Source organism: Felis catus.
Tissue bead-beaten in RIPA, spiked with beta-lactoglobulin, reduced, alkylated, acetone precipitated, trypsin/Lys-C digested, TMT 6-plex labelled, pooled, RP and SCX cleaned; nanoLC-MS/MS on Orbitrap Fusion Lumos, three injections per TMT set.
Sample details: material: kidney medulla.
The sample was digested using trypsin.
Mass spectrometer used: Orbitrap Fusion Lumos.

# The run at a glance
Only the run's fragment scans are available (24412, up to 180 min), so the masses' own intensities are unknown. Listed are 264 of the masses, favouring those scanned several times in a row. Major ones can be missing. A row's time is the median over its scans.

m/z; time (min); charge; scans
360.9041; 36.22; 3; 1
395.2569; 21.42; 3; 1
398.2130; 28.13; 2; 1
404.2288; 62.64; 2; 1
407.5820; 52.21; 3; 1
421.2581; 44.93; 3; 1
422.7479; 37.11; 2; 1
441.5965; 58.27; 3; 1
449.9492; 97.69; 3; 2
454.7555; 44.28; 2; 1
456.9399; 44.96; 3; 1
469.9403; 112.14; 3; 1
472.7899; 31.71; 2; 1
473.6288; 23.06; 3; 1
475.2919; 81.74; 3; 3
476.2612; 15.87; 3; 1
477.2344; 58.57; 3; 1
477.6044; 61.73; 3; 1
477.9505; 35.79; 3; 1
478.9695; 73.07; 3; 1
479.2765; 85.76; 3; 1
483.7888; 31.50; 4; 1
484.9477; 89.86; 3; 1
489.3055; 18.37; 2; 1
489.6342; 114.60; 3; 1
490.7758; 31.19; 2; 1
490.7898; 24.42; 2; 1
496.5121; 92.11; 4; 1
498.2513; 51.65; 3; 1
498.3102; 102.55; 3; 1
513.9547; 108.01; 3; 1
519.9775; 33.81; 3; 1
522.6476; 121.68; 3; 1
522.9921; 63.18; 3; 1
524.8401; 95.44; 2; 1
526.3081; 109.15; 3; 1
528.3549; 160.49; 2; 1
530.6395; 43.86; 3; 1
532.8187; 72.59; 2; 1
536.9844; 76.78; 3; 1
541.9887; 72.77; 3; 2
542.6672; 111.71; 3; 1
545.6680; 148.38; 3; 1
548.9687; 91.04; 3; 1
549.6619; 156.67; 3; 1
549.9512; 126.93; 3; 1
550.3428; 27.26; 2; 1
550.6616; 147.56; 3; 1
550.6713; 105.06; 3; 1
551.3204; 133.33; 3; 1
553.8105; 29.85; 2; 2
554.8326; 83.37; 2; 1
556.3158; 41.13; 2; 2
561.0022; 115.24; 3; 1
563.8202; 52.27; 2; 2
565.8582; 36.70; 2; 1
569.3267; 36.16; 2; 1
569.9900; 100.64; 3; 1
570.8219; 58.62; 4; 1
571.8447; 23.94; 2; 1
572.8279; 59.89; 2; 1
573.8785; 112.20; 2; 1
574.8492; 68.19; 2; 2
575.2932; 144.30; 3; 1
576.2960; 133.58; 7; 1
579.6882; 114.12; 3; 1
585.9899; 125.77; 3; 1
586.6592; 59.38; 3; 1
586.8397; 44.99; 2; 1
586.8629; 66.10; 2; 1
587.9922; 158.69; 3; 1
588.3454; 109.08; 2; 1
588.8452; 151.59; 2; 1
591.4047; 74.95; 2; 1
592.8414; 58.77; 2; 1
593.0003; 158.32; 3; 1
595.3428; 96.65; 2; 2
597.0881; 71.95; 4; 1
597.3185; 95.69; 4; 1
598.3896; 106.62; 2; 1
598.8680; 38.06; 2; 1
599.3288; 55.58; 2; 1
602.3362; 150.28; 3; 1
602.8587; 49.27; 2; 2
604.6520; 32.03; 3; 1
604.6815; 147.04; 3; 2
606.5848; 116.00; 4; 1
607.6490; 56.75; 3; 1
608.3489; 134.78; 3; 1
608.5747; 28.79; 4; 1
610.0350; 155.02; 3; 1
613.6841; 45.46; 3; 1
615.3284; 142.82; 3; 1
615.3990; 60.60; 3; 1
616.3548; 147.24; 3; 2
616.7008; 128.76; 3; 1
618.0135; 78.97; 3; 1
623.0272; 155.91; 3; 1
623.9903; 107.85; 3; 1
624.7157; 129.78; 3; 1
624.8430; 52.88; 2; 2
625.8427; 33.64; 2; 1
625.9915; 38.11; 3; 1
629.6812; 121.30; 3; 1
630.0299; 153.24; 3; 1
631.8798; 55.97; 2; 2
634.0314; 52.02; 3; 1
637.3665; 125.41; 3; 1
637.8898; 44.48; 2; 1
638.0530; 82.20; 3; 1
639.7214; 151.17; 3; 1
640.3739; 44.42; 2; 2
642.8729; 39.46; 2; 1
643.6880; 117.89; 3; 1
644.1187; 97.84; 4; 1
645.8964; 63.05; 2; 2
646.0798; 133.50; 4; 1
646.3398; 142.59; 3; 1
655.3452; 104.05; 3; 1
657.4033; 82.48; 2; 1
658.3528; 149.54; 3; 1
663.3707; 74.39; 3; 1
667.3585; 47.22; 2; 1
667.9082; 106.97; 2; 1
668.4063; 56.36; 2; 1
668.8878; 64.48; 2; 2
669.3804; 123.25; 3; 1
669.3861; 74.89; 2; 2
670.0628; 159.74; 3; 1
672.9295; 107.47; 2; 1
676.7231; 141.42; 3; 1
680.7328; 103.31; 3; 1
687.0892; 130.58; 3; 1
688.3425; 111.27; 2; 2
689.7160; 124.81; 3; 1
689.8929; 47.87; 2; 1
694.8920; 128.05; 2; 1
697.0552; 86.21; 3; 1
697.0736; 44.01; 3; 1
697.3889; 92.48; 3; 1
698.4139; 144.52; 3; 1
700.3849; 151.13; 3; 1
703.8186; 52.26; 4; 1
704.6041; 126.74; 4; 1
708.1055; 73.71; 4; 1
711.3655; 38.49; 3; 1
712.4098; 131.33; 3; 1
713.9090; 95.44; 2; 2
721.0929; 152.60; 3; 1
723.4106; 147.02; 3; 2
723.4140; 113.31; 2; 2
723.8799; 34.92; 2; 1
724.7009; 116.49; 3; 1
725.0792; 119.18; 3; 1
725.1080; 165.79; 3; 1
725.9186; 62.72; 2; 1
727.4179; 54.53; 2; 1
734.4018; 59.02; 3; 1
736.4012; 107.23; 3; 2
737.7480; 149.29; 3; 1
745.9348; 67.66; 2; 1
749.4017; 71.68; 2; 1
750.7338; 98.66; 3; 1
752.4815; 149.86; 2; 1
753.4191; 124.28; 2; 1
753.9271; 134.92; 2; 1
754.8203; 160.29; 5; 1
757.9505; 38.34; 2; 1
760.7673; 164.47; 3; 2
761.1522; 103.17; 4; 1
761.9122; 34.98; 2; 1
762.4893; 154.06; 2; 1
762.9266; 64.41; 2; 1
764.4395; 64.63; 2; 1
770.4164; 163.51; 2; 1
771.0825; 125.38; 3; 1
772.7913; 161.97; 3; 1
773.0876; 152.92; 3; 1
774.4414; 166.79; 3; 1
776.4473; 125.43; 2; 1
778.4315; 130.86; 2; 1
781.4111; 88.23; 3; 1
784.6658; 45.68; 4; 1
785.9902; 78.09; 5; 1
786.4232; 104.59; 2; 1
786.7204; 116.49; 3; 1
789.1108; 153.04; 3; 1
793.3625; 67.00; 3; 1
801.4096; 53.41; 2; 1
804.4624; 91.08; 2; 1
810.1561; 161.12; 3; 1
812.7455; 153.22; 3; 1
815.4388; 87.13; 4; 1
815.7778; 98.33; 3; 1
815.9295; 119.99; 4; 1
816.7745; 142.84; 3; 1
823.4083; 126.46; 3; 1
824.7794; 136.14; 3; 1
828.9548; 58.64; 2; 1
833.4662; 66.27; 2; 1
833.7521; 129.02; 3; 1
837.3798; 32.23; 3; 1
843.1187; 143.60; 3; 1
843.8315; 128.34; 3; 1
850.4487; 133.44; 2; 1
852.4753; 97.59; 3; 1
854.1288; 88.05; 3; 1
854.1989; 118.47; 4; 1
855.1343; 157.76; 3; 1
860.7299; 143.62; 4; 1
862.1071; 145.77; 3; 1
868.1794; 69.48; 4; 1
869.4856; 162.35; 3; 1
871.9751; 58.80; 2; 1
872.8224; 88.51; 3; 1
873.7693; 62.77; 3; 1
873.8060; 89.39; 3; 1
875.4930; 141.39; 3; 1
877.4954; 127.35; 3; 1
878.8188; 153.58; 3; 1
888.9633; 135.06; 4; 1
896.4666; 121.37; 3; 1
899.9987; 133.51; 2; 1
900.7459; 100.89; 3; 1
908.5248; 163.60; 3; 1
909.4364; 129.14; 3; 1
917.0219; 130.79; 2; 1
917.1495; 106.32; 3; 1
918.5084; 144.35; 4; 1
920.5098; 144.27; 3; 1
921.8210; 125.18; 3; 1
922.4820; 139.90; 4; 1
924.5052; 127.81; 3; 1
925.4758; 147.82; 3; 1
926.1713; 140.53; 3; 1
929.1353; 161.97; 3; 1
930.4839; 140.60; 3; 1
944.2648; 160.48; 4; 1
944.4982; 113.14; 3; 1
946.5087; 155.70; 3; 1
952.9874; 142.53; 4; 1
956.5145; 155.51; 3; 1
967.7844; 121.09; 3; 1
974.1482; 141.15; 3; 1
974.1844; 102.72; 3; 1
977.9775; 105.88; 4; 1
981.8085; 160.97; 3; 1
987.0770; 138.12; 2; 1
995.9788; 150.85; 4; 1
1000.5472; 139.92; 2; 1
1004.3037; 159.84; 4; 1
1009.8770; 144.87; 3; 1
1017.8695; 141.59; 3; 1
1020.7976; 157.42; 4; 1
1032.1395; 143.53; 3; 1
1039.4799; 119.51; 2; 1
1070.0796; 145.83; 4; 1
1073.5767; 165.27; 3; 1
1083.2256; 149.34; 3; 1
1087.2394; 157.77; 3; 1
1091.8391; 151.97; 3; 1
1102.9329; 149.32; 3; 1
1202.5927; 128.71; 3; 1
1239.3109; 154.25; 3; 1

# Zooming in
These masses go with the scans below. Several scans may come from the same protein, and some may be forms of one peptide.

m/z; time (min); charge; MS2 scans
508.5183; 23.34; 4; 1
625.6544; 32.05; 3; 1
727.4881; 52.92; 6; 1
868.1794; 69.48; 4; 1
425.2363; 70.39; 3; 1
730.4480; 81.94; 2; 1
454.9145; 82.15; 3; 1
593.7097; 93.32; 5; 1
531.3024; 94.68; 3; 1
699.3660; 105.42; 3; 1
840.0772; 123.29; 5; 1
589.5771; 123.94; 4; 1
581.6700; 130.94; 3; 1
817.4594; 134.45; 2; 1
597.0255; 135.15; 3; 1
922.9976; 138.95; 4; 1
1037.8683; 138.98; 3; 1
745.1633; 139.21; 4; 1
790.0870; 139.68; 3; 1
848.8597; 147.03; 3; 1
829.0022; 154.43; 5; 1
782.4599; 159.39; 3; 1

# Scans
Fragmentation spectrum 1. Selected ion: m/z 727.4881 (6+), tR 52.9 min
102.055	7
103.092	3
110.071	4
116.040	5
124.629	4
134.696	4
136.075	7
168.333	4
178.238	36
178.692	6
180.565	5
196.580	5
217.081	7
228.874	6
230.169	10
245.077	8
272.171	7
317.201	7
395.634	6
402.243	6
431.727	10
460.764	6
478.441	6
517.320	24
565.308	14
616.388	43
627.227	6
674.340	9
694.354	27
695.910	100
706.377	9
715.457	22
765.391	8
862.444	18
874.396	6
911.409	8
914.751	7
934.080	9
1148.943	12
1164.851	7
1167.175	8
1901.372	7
Plausible peptides:
  [+229.1629]-SVTVVEDDEDEDGDDLLHHHHGSHC[+57.0215]SSSGDPAEYNLR (prob. 90%)
From: Lamin A/C (LMNA, A0ABI7X8D9)
Fragment annotation: 102.055: immonium E, 110.071: immonium H, 136.075: immonium Y, 230.169: whole tag, 317.201: b(1)+, 402.243: y(3)+, 431.727: y(7)++, 517.320: b(3)+, 565.308: y(4)+, 616.388: b(4)+, 694.354: y(5)+, 715.457: b(5)+, 765.391: y(6)+, 862.444: y(7)+

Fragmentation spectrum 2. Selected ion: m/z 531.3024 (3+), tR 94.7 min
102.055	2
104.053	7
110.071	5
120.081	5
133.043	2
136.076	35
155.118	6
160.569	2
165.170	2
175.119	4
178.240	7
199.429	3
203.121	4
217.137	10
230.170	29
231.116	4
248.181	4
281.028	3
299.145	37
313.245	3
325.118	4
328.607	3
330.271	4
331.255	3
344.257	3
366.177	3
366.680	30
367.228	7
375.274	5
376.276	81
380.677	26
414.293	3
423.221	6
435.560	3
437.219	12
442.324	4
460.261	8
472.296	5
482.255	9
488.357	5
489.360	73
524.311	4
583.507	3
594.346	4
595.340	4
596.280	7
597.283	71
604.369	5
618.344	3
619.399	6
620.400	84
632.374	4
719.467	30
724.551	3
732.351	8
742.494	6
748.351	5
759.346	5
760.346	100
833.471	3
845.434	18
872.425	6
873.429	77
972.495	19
Plausible peptides:
  [+229.1629]-HDDYLVMLK[+229.1629] (prob. 99%)
From: RNA transcription, translation and transport factor protein (RTRAF, A0ABI7WF16)
Fragment annotation: 104.053: immonium M, 110.071: immonium H, 136.076: immonium Y, 203.121: internal VM-CO, 230.170: whole tag, 231.116: internal VM, 299.145: b(3)++, 367.228: b(1)+, 376.276: y(1)+, 380.677: b(4)++, 437.219: b(5)++, 482.255: b(2)+, 489.360: y(2)+, 597.283: b(3)+, 620.400: y(3)+, 719.467: y(4)+, 732.351: a(4)+, 760.346: b(4)+, 845.434: a(5)+, 873.429: b(5)+, 972.495: b(6)+

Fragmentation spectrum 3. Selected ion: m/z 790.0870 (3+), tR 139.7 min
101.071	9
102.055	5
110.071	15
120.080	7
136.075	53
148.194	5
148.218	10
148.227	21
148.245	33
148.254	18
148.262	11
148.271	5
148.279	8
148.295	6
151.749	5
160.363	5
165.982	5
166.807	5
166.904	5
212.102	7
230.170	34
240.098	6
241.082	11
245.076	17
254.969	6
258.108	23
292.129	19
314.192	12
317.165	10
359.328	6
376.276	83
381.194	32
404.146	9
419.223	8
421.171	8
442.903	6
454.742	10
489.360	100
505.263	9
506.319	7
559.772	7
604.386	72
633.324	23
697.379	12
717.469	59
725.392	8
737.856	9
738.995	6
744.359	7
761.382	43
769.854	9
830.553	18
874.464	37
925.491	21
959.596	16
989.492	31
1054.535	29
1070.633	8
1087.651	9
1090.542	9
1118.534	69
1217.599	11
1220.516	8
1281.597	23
Plausible peptides:
  [+229.1629]-M[+15.9949]QQQLDEYQELLDIK[+229.1629] (prob. 99%)
From: Lamin A/C (LMNA, A0ABI7X8D9)
Fragment annotation: 101.071: immonium Q, 102.055: immonium E, 136.075: immonium Y, 230.170: whole tag, 240.098: internal QE-H2O, 245.076: internal DE, 258.108: internal QE, 292.129: internal YQ, 376.276: y(1)+, 421.171: internal EYQ, 489.360: y(2)+, 505.263: b(2)+, 604.386: y(3)+, 633.324: b(3)+, 697.379: b(4)-CH4SO+, 717.469: y(4)+, 744.359: b(4)-NH3+, 761.382: b(4)+, 830.553: y(5)+, 874.464: b(5)+, 925.491: b(6)-CH4SO+, 959.596: y(6)+, 989.492: b(6)+, 1054.535: b(7)-CH4SO+, 1070.633: y(7)-NH3+, 1087.651: y(7)+, 1090.542: a(7)+, 1118.534: b(7)+, 1217.599: b(8)-CH4SO+, 1281.597: b(8)+

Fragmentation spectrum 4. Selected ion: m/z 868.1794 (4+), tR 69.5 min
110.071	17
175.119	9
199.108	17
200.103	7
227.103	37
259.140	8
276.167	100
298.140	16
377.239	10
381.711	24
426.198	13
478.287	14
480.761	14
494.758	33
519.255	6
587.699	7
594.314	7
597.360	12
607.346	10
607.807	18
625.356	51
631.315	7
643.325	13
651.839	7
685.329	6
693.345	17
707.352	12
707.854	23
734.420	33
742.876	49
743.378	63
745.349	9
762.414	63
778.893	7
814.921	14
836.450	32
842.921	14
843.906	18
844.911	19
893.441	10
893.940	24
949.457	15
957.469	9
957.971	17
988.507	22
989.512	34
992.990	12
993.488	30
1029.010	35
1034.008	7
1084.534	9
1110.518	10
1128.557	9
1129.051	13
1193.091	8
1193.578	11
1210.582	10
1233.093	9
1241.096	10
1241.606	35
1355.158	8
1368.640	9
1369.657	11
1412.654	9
Plausible peptides:
  [+229.1629]-FTFHPEPEAQAAQVSDVPATSQRPEQDTR with an M+1 precursor (prob. 70%)
  [+229.1629]-FTFHPEPEAQ[+0.9840]AAQVSDVPATSQRPEQDTR (prob. 15%)
From: Coiled-coil domain-containing protein 22 (CCDC22, A0ABI7W8B4)
Fragment annotation (first sequence): 110.071: immonium H, 175.119: y(1)+, 199.108: internal PE-CO, 200.103: internal AQ, 227.103: internal PE, 259.140: y(2)-NH3+, 276.167: y(2)+, 298.140: internal PEA, 377.239: b(1)+, 381.711: b(4)++, 426.198: internal PEAQ, 478.287: b(2)+, 494.758: b(6)++, 519.255: y(4)+, 597.360: a(3)+, 607.346: b(3)-H2O+, 607.807: b(8)++, 625.356: b(3)+, 643.325: b(9)++, 693.345: y(12)++, 707.352: b(10)++, 707.854: b(10)++ 13C, 734.420: a(4)+, 742.876: b(11)++, 743.378: b(11)++ 13C, 745.349: y(6)+, 762.414: b(4)+, 843.906: y(15)++, 893.441: y(16)++, 893.940: y(16)++ 13C, 957.469: y(17)++, 957.971: y(17)++ 13C, 988.507: b(6)+, 989.512: b(6)+ 13C, 992.990: b(16)++, 993.488: b(16)++ 13C, 1034.008: b(17)-NH3++, 1241.096: y(23)++, 1241.606: y(23)++ 13C, 1368.640: y(12)-NH3+

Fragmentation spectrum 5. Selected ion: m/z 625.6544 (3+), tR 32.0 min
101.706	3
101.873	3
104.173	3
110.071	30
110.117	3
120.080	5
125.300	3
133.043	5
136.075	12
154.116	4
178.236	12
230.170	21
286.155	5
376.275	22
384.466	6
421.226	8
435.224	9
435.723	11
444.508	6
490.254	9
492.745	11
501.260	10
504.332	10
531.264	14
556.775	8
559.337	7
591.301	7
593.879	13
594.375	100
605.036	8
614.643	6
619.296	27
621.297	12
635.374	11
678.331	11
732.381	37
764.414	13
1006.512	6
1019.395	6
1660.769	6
Plausible peptides:
  [+229.1629]-MEELHNQEMQK[+229.1629] (prob. 99%)
From: RRM domain-containing protein (SFPQ, A0ABI7ZG06)
Fragment annotation: 110.071: immonium H, 230.170: whole tag, 376.275: y(1)+, 435.224: b(5)++, 490.254: b(2)+, 504.332: y(2)+, 591.301: a(3)+, 619.296: b(3)+, 635.374: y(3)+, 732.381: b(4)+, 764.414: y(4)+, 1006.512: y(6)+

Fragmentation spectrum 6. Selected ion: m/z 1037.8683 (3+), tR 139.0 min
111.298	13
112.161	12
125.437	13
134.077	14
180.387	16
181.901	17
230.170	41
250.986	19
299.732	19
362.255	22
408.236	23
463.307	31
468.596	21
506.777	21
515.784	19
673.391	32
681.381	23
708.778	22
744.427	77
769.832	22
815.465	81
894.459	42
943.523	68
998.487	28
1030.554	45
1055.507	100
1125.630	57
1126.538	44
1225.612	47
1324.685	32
Plausible peptides:
  [+229.1629]-AVC[+57.0215]LAAQSIGTGDSNIVVAGGMESMSK[+229.1629] (prob. 90%)
From: Acetyl-CoA acetyltransferase 2 (HMGCLL1, A0ABI7Z4M2)
Fragment annotation: 230.170: whole tag, 463.307: y(2)+, 673.391: b(4)+, 681.381: y(4)+, 744.427: b(5)+, 815.465: b(6)+, 943.523: b(7)+, 998.487: y(7)+, 1030.554: b(8)+, 1055.507: y(8)+, 1125.630: b(9)-H2O+, 1126.538: y(9)+, 1225.612: y(10)+, 1324.685: y(11)+

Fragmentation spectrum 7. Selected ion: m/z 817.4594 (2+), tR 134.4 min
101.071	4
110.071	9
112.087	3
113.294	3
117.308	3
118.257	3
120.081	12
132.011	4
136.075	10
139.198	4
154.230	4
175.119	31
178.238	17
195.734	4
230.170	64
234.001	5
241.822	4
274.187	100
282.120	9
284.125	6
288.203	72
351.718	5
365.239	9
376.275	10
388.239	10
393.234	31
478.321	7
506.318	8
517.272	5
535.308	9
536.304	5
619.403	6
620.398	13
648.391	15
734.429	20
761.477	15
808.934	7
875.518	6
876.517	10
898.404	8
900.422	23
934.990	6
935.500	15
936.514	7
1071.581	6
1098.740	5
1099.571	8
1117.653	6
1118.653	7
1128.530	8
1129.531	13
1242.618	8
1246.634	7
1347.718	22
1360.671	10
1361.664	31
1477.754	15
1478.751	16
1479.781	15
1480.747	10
Plausible peptides:
  [+229.1629]-GTFLINLEGGDIR (prob. 99%)
From: isoleucine--tRNA ligase (IARS2, A0ABI7W322)
Fragment annotation: 112.087: immonium R-NH3, 120.081: immonium F, 175.119: y(1)+, 230.170: whole tag, 288.203: y(2)+, 388.239: b(2)+, 517.272: y(5)+, 535.308: b(3)+, 620.398: a(4)+, 648.391: b(4)+, 761.477: b(5)+, 875.518: b(6)+, 1117.653: b(8)+, 1118.653: b(8)+ 13C, 1347.718: y(12)+

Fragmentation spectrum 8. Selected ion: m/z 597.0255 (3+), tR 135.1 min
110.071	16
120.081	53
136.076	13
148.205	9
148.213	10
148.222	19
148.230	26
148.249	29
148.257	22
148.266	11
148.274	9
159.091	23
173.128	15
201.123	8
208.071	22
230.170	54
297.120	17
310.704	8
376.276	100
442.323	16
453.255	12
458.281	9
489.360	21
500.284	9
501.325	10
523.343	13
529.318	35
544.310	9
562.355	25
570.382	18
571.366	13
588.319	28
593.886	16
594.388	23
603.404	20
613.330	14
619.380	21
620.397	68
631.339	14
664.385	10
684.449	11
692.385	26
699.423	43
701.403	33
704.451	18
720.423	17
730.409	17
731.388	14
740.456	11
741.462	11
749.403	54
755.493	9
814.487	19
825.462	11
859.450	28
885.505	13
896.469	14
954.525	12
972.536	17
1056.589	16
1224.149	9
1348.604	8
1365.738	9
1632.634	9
Plausible peptides: unidentified

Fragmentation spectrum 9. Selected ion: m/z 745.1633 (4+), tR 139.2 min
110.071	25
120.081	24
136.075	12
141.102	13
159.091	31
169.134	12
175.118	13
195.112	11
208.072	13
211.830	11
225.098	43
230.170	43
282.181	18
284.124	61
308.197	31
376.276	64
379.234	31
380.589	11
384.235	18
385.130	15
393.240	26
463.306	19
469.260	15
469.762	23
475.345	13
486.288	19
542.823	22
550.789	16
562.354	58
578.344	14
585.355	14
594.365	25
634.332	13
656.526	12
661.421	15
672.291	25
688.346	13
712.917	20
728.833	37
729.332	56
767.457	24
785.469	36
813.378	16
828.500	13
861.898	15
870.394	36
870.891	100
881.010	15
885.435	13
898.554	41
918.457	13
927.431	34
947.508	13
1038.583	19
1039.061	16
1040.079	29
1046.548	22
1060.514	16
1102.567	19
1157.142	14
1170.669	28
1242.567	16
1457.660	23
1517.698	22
Plausible peptides:
  [+229.1629]-AGQVVTIWAAGAGATHSPPSDLVWK[+229.1629] (prob. 90%)
From: Lamin A/C (LMNA, A0ABI7X8D9)
Fragment annotation: 110.071: immonium H, 159.091: immonium W, 230.170: whole tag, 376.276: y(1)+, 469.260: b(3)-NH3+, 486.288: b(3)+, 562.354: y(2)+, 585.355: b(4)+, 661.421: y(3)+, 767.457: b(6)-H2O+, 785.469: b(6)+, 898.554: b(7)+, 947.508: y(17)++, 1102.567: b(21)++, 1170.669: y(8)+

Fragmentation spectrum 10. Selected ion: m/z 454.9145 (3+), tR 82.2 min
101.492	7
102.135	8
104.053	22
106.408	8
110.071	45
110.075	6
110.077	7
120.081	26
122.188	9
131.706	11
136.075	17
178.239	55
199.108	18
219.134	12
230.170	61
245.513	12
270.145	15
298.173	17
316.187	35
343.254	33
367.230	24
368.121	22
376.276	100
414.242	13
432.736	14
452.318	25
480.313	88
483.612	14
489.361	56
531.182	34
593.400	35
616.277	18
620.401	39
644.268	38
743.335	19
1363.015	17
Compared with scan 2, the neutral mass is about 229.16 Da lighter. Shared peaks include that scan's y(1)+, y(2)+ and y(3)+. Shifted by that mass: scan 2's b(3)+ to 368.121, b(4)+ to 531.182, b(5)+ to 644.268, b(6)+ to 743.335.
Plausible peptides:
  HDDYLVMLK[+229.1629] (prob. 99%)
From: RNA transcription, translation and transport factor protein (RTRAF, A0ABI7WF16)
Fragment annotation: 104.053: immonium M, 110.071: immonium H, 136.075: immonium Y, 230.170: whole tag, 368.121: b(3)+, 376.276: y(1)+, 489.361: y(2)+, 531.182: b(4)+, 616.277: a(5)+, 620.401: y(3)+, 644.268: b(5)+, 743.335: b(6)+

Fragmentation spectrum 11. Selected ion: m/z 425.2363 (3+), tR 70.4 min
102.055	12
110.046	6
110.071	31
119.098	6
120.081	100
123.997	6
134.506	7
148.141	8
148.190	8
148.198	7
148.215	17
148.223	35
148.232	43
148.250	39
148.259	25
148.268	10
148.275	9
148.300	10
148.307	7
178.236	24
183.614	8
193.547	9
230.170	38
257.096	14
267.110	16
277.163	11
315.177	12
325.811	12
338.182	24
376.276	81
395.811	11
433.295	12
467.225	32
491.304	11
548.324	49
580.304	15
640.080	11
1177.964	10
Plausible peptides: no reliable match

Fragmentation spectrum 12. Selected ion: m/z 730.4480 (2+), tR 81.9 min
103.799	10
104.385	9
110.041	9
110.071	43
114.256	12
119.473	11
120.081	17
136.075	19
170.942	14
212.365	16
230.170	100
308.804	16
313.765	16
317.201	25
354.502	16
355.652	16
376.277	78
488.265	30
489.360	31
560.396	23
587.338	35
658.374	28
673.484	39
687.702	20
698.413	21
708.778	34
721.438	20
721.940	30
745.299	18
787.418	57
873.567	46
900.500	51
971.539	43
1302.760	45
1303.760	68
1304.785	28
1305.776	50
Plausible peptides:
  [+229.1629]-SGNVAELALK[+229.1629] (prob. 99%)
From: Nuclear autoantigenic sperm protein (NASP, A0ABI8A0V1)
Fragment annotation: 230.170: whole tag, 317.201: b(1)+, 376.277: y(1)+, 488.265: b(3)+, 489.360: y(2)+, 560.396: y(3)+, 587.338: b(4)+, 658.374: b(5)+, 673.484: y(4)+, 721.438: precursor-H2O++, 721.940: precursor-NH3++, 787.418: b(6)+, 873.567: y(6)+, 900.500: b(7)+, 971.539: b(8)+

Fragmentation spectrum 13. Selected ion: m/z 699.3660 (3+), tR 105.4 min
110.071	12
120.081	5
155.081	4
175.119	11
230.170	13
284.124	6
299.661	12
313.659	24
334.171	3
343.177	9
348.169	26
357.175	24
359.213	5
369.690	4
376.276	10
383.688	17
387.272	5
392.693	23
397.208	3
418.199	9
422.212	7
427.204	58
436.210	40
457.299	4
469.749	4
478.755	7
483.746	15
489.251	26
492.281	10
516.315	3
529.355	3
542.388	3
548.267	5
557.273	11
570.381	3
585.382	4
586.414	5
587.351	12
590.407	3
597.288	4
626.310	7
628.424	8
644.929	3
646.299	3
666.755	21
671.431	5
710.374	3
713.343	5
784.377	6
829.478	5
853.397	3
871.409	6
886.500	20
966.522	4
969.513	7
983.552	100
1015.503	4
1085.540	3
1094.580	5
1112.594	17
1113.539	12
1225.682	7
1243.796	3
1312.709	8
Plausible peptides:
  [+229.1629]-GSDHSASLEPGELAELVR (prob. 99%)
From: AFP-like domain-containing protein (NANS, A0ABI7WSV0)
Fragment annotation: 110.071: immonium H, 155.081: internal PG, 175.119: y(1)+, 230.170: whole tag, 284.124: internal EPG, 313.659: b(4)++, 348.169: b(5)-H2O++, 357.175: b(5)++, 383.688: b(6)-H2O++, 387.272: y(3)+, 392.693: b(6)++, 397.208: internal LEPG, 427.204: b(7)-H2O++, 436.210: b(7)++, 483.746: b(8)-H2O++, 489.251: b(3)+, 492.281: y(9)++, 516.315: y(4)+, 548.267: b(9)-H2O++, 557.273: b(9)++, 587.351: y(5)+, 597.288: internal PGELAE, 626.310: b(4)+, 713.343: b(5)+, 784.377: b(6)+, 829.478: y(7)+, 853.397: b(7)-H2O+, 871.409: b(7)+, 886.500: y(8)+, 966.522: y(9)-NH3+, 983.552: y(9)+, 1085.540: a(9)+, 1094.580: y(10)-H2O+, 1112.594: y(10)+, 1113.539: b(9)+, 1225.682: y(11)+, 1312.709: y(12)+

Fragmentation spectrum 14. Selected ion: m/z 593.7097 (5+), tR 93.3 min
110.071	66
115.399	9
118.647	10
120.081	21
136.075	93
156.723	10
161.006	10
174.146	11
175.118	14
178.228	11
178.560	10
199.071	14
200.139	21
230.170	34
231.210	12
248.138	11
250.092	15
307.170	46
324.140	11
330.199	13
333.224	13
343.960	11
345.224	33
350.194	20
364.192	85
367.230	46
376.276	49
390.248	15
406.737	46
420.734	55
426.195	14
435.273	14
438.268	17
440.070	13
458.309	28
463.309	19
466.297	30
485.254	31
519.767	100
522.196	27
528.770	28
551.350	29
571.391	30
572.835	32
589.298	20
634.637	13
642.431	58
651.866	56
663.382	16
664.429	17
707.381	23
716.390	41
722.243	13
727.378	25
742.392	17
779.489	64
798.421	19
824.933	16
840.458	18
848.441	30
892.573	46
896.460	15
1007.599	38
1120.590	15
Plausible peptides:
  [+229.1629]-HVM[+15.9949]NLESVNTYEGTHDIHALILGR (prob. 99%)
From: Glutaryl-CoA dehydrogenase, mitochondrial (GCDH, A0ABI8ART4)
Fragment annotation: 110.071: immonium H, 136.075: immonium Y, 175.118: y(1)+, 230.170: whole tag, 307.170: b(3)++, 345.224: y(3)+, 364.192: b(4)++, 367.230: b(1)+, 390.248: y(7)++, 420.734: b(5)++, 435.273: internal IHAL, 458.309: y(4)+, 466.297: b(2)+, 485.254: b(6)++, 519.767: b(7)-H2O++, 528.770: b(7)++, 571.391: y(5)+, 572.835: y(10)++, 642.431: y(6)+, 651.866: y(12)++, 663.382: b(4)-CH4SO+, 707.381: y(13)-H2O++, 716.390: y(13)++, 727.378: b(4)+, 779.489: y(7)+, 840.458: b(5)+, 848.441: y(15)++, 892.573: y(8)+, 896.460: y(16)-H2O++, 1007.599: y(9)+

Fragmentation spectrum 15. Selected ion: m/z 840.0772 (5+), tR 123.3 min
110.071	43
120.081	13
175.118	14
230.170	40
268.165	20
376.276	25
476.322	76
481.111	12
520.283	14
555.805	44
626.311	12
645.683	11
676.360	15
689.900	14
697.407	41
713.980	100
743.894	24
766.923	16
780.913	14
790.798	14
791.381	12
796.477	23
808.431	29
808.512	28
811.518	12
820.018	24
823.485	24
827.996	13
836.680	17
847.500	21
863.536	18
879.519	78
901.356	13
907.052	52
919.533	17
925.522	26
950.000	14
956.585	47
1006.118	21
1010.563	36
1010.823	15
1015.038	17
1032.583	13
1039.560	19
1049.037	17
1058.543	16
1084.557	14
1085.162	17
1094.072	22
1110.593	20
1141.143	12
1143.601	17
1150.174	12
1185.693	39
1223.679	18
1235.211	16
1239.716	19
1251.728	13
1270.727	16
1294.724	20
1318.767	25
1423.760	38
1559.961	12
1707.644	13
Plausible peptides:
  [+229.1629]-IGPAEVENALAEHPAVAESAVVSSPDPIRK[+229.1629]EVVK[+229.1629] (prob. 99%)
From: medium-chain acyl-CoA ligase (ACSM1, A0ABI7Z394)
Fragment annotation: 110.071: immonium H, 230.170: whole tag, 268.165: internal PAV, 376.276: y(1)+, 476.322: y(8)+++, 697.407: b(5)+, 713.980: y(8)++, 780.913: b(13)++, 796.477: b(6)+, 820.018: y(10)++, 823.485: y(19)+++, 836.680: precursor-NH3^5, 863.536: y(11)++, 879.519: y(21)+++, 907.052: y(12)++, 925.522: b(7)+, 956.585: y(13)++, 1006.118: y(14)++, 1039.560: b(8)+, 1049.037: b(19)-H2O++, 1084.557: b(20)-H2O++, 1085.162: y(16)++, 1110.593: b(9)+, 1223.679: b(10)+, 1294.724: b(11)+, 1318.767: y(21)++, 1423.760: b(12)+

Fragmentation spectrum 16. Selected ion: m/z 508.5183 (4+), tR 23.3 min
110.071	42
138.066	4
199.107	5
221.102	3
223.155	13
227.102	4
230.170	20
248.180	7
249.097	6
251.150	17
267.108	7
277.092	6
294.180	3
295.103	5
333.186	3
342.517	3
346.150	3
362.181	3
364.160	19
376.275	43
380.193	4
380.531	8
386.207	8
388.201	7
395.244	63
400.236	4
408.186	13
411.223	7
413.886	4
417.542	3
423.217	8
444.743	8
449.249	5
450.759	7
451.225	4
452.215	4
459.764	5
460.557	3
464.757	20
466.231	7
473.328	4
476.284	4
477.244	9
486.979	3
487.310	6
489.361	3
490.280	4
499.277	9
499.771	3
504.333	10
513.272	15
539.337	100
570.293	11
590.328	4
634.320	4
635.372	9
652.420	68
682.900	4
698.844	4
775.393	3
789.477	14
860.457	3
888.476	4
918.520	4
Against scan 5, the neutral mass is about 156.10 Da heavier. Recurring here: scan 5's y(1)+, y(2)+ and y(3)+. Shifted by that mass, divided by the ion's charge: scan 5's b(3)+ to 775.393 (b(4)+ here), b(4)+ to 888.476 (b(5)+ here), b(5)++ to 513.272 (b(6)++ here).
Plausible peptides:
  [+229.1629]-RMEELHNQEMQK[+229.1629] (prob. 99%)
From: RRM domain-containing protein (SFPQ, A0ABI7ZG06)
Fragment annotation: 110.071: immonium H, 230.170: whole tag, 342.517: b(6)+++, 362.181: internal ELH-H2O, 376.275: y(1)+, 380.193: internal ELH, 380.531: b(7)+++, 388.201: b(4)++, 423.217: b(8)+++, 444.743: b(5)++, 466.231: b(9)+++, 487.310: y(2)-NH3+, 504.333: y(2)+, 513.272: b(6)++, 570.293: b(7)++, 634.320: b(8)++, 635.372: y(3)+, 698.844: b(9)++, 775.393: b(4)+, 888.476: b(5)+

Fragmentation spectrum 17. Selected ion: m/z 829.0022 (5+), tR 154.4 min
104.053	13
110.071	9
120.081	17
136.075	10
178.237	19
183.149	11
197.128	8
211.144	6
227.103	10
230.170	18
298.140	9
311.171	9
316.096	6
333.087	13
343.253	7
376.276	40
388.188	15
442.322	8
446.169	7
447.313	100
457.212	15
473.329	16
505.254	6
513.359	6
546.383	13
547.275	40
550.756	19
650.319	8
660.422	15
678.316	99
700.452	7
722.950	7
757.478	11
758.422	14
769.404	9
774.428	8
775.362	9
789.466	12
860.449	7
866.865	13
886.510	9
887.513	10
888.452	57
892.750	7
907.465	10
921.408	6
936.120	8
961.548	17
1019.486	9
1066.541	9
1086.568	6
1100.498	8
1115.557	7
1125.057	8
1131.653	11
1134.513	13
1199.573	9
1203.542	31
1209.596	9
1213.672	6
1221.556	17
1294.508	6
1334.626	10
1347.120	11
Plausible peptides:
  [+229.1629]-MGEMPLMDSILC[+57.0215]DGLTDAFHNYHMGITAENVAK[+229.1629] with an M+1 precursor (prob. 99%)
From: Acetyl-CoA acetyltransferase 2 (HMGCLL1, A0ABI7Z4M2)
Fragment annotation: 104.053: immonium M, 110.071: immonium H, 120.081: immonium F, 136.075: immonium Y, 183.149: internal PL-CO, 211.144: internal PL, 230.170: whole tag, 333.087: internal C[+57.0215]DG, 376.276: y(1)+, 446.169: internal LC[+57.0215]DG, 447.313: y(2)+, 457.212: internal PLMD, 546.383: y(3)+, 547.275: b(3)+, 650.319: a(4)+, 660.422: y(4)+, 678.316: b(4)+, 775.362: b(5)+, 789.466: y(5)+, 888.452: b(6)+, 907.465: y(14)++, 936.120: y(23)+++, 961.548: y(7)+, 1019.486: b(7)+, 1115.557: y(18)-H2O++, 1131.653: y(9)+, 1134.513: b(8)+, 1203.542: b(9)-H2O+, 1209.596: y(20)++, 1221.556: b(9)+, 1334.626: b(10)+, 1347.120: y(22)++

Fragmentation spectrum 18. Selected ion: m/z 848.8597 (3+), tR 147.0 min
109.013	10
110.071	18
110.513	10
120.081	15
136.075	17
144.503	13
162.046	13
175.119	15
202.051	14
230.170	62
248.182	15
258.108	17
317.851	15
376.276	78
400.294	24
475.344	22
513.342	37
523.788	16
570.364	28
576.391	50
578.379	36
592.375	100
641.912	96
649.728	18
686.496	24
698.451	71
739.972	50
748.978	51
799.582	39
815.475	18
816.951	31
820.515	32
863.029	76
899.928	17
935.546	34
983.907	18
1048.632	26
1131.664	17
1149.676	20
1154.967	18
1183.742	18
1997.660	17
Plausible peptides:
  [+229.1629]-VK[+229.1629]IPEGTVLTLDMLTVK[+229.1629] (prob. 99%)
From: AFP-like domain-containing protein (NANS, A0ABI7WSV0)
Fragment annotation: 230.170: whole tag, 376.276: y(1)+, 400.294: b(3)++, 475.344: y(2)+, 513.342: b(5)++, 576.391: y(3)+, 592.375: b(7)++, 641.912: b(8)++, 686.496: b(2)+, 698.451: b(9)++, 739.972: b(10)-H2O++, 748.978: b(10)++, 799.582: b(3)+, 820.515: y(5)+, 863.029: b(12)++, 935.546: y(6)+, 1048.632: y(7)+, 1131.664: y(8)-H2O+, 1149.676: y(8)+, 1183.742: b(7)+

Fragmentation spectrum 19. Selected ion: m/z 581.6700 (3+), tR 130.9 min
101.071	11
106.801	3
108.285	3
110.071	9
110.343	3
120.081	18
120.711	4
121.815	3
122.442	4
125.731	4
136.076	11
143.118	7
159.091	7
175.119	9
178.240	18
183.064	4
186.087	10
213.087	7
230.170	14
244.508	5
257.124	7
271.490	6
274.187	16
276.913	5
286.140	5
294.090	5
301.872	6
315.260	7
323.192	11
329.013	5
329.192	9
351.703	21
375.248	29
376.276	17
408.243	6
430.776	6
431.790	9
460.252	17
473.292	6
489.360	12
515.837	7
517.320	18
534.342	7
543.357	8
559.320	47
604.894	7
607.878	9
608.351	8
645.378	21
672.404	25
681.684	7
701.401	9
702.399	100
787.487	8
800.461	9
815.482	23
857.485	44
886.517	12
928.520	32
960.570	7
Plausible peptides:
  [+229.1629]-SSLQGLAGQIVGEVR (prob. 99%)
From: Regulator of microtubule dynamics protein 3 (RMDN3, A0ABI7XJ25)
Fragment annotation: 101.071: immonium Q, 175.119: y(1)+, 186.087: internal QG, 230.170: whole tag, 257.124: internal AGQ, 274.187: y(2)+, 286.140: internal VGE, 460.252: y(4)+, 517.320: b(3)+, 559.320: y(5)+, 645.378: b(4)+, 672.404: y(6)+, 702.399: b(5)+, 787.487: a(6)+, 800.461: y(7)+, 815.482: b(6)+, 857.485: y(8)+, 886.517: b(7)+, 928.520: y(9)+

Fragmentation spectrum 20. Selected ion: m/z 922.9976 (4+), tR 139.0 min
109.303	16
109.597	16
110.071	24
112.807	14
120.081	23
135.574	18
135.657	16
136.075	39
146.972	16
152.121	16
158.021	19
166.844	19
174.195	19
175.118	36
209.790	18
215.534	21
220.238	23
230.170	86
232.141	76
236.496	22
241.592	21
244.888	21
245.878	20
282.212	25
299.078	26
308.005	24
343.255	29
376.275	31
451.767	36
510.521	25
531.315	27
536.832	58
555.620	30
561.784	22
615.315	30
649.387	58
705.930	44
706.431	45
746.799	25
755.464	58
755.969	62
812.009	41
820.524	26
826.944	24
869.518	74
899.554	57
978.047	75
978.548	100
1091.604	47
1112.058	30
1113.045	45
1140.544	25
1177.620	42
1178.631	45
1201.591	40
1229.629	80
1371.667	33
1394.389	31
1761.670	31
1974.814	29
Plausible peptides:
  [+229.1629]-GEWIK[+229.1629]PGAIVIDC[+57.0215]GINYIPDDTK[+229.1629]PN[+0.9840]GR with an M+2 precursor (prob. 90%)
From: C-1-tetrahydrofolate synthase, cytoplasmic (MTHFD1, A0ABI8A560)
Fragment annotation: 136.075: immonium Y, 175.118: y(1)+, 230.170: whole tag, 232.141: y(2)+, 451.767: y(6)++, 536.832: b(5)++, 615.315: y(9)++, 649.387: b(8)++, 705.930: b(9)++, 706.431: b(9)++ 13C, 755.464: b(10)++, 755.969: b(10)++ 13C, 812.009: b(11)++, 869.518: b(12)++, 978.047: b(14)++, 978.548: b(14)++ 13C, 1091.604: b(16)++, 1229.629: y(9)+

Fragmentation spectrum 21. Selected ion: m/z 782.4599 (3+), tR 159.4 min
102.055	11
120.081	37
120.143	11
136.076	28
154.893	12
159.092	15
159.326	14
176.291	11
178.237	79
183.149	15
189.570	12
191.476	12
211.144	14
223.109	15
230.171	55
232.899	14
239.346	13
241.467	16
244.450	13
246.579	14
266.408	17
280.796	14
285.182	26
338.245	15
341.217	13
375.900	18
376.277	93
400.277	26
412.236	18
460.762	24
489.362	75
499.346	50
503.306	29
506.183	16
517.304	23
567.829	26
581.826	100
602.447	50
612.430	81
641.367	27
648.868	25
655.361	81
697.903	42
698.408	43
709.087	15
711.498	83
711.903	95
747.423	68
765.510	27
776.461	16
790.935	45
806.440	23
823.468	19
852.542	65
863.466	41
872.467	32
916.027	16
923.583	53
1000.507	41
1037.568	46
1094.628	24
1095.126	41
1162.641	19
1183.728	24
Plausible peptides:
  [+229.1629]-ERPPNPIEFLASYLLK[+229.1629] (prob. 99%)
From: Protein dpy-30 homolog (DPY30, A0ABI7WR68)
Fragment annotation: 102.055: immonium E, 120.081: immonium F, 136.076: immonium Y, 183.149: internal PI-CO, 211.144: internal PI, 230.171: whole tag, 376.277: y(1)+, 412.236: b(5)++, 460.762: b(6)++, 489.362: y(2)+, 517.304: b(7)++, 581.826: b(8)++, 602.447: y(3)+, 655.361: b(9)++, 711.903: b(10)++, 747.423: b(11)++, 765.510: y(4)+, 776.461: precursor-H2O+++, 790.935: b(12)++, 806.440: b(5)-NH3+, 823.468: b(5)+, 852.542: y(5)+, 863.466: b(13)-H2O++, 872.467: b(13)++, 916.027: y(14)++, 923.583: y(6)+, 1162.641: b(8)+, 1183.728: y(8)+

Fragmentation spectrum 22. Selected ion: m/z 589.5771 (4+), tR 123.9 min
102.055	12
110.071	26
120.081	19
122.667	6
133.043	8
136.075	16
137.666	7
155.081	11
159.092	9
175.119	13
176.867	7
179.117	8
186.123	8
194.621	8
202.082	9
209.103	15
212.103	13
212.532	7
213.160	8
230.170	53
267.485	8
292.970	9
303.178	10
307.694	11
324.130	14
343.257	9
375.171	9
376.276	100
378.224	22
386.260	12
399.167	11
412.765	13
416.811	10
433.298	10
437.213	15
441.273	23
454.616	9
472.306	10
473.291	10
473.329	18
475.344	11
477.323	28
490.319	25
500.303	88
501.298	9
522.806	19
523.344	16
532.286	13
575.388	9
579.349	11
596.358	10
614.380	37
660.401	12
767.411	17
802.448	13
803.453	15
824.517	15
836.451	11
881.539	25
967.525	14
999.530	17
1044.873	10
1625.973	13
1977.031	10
Plausible peptides:
  [+229.1629]-VGNPWDSNVLYGPLHTK[+229.1629] (prob. 99%)
From: aldehyde dehydrogenase (NAD(+)) (ALDH7A1, A0ABI7ZXA3)
Fragment annotation: 110.071: immonium H, 136.075: immonium Y, 155.081: internal GP, 159.092: immonium W, 202.082: internal SN, 212.103: internal NP, 213.160: internal VL, 230.170: whole tag, 307.694: y(3)++, 376.276: y(1)+, 386.260: b(2)+, 399.167: internal PWD, 412.765: y(5)++, 441.273: y(6)++, 472.306: a(3)+, 477.323: y(2)+, 500.303: b(3)+, 522.806: y(7)++, 579.349: y(8)++, 614.380: y(3)+, 824.517: y(5)+, 881.539: y(6)+

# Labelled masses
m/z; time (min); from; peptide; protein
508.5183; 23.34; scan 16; [+229.1629]-RMEELHNQEMQK[+229.1629]; SFPQ
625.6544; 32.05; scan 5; [+229.1629]-MEELHNQEMQK[+229.1629]; SFPQ
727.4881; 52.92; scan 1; [+229.1629]-SVTVVEDDEDEDGDDLLHHHHGSHC[+57.0215]SSSGDPAEYNLR; LMNA
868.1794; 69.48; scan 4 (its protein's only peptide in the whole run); [+229.1629]-FTFHPEPEAQAAQVSDVPATSQRPEQDTR with an M+1 precursor (modification uncertain); CCDC22 (rests on one peptide)
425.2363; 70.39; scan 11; unassigned; -
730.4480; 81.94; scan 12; [+229.1629]-SGNVAELALK[+229.1629]; NASP
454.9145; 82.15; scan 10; HDDYLVMLK[+229.1629]; RTRAF
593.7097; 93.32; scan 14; [+229.1629]-HVM[+15.9949]NLESVNTYEGTHDIHALILGR; GCDH
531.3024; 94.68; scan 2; [+229.1629]-HDDYLVMLK[+229.1629]; RTRAF
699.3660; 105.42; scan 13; [+229.1629]-GSDHSASLEPGELAELVR; NANS
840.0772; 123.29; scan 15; [+229.1629]-IGPAEVENALAEHPAVAESAVVSSPDPIRK[+229.1629]EVVK[+229.1629]; ACSM1
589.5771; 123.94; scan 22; [+229.1629]-VGNPWDSNVLYGPLHTK[+229.1629]; ALDH7A1
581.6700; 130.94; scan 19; [+229.1629]-SSLQGLAGQIVGEVR; RMDN3
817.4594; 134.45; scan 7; [+229.1629]-GTFLINLEGGDIR; IARS2
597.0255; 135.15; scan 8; unassigned; -
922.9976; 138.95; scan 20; [+229.1629]-GEWIK[+229.1629]PGAIVIDC[+57.0215]GINYIPDDTK[+229.1629]PN[+0.9840]GR with an M+2 precursor; MTHFD1
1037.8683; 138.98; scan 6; [+229.1629]-AVC[+57.0215]LAAQSIGTGDSNIVVAGGMESMSK[+229.1629]; HMGCLL1
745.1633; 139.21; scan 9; [+229.1629]-AGQVVTIWAAGAGATHSPPSDLVWK[+229.1629]; LMNA
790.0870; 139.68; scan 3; [+229.1629]-M[+15.9949]QQQLDEYQELLDIK[+229.1629]; LMNA
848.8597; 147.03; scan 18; [+229.1629]-VK[+229.1629]IPEGTVLTLDMLTVK[+229.1629]; NANS
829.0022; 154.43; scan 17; [+229.1629]-MGEMPLMDSILC[+57.0215]DGLTDAFHNYHMGITAENVAK[+229.1629] with an M+1 precursor; HMGCLL1
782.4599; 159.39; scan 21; [+229.1629]-ERPPNPIEFLASYLLK[+229.1629]; DPY30

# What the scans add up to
- Scans 1, 3 and 9: 3 peptides of Lamin A/C (LMNA, A0ABI7X8D9). These scans cover residues 301-315, 440-464 and 495-531 of its 613 residues.
- Scans 5 and 16: 2 peptides of RRM domain-containing protein (SFPQ, A0ABI7ZG06). These scans cover residues 542-553 of its 701 residues.
- Scans 6 and 17: 2 peptides of Acetyl-CoA acetyltransferase 2 (HMGCLL1, A0ABI7Z4M2). These scans cover residues 217-243 and 256-288 of its 516 residues.
- Scans 13 and 18: 2 peptides of AFP-like domain-containing protein (NANS, A0ABI7WSV0). These scans cover residues 247-264 and 299-315 of its 359 residues.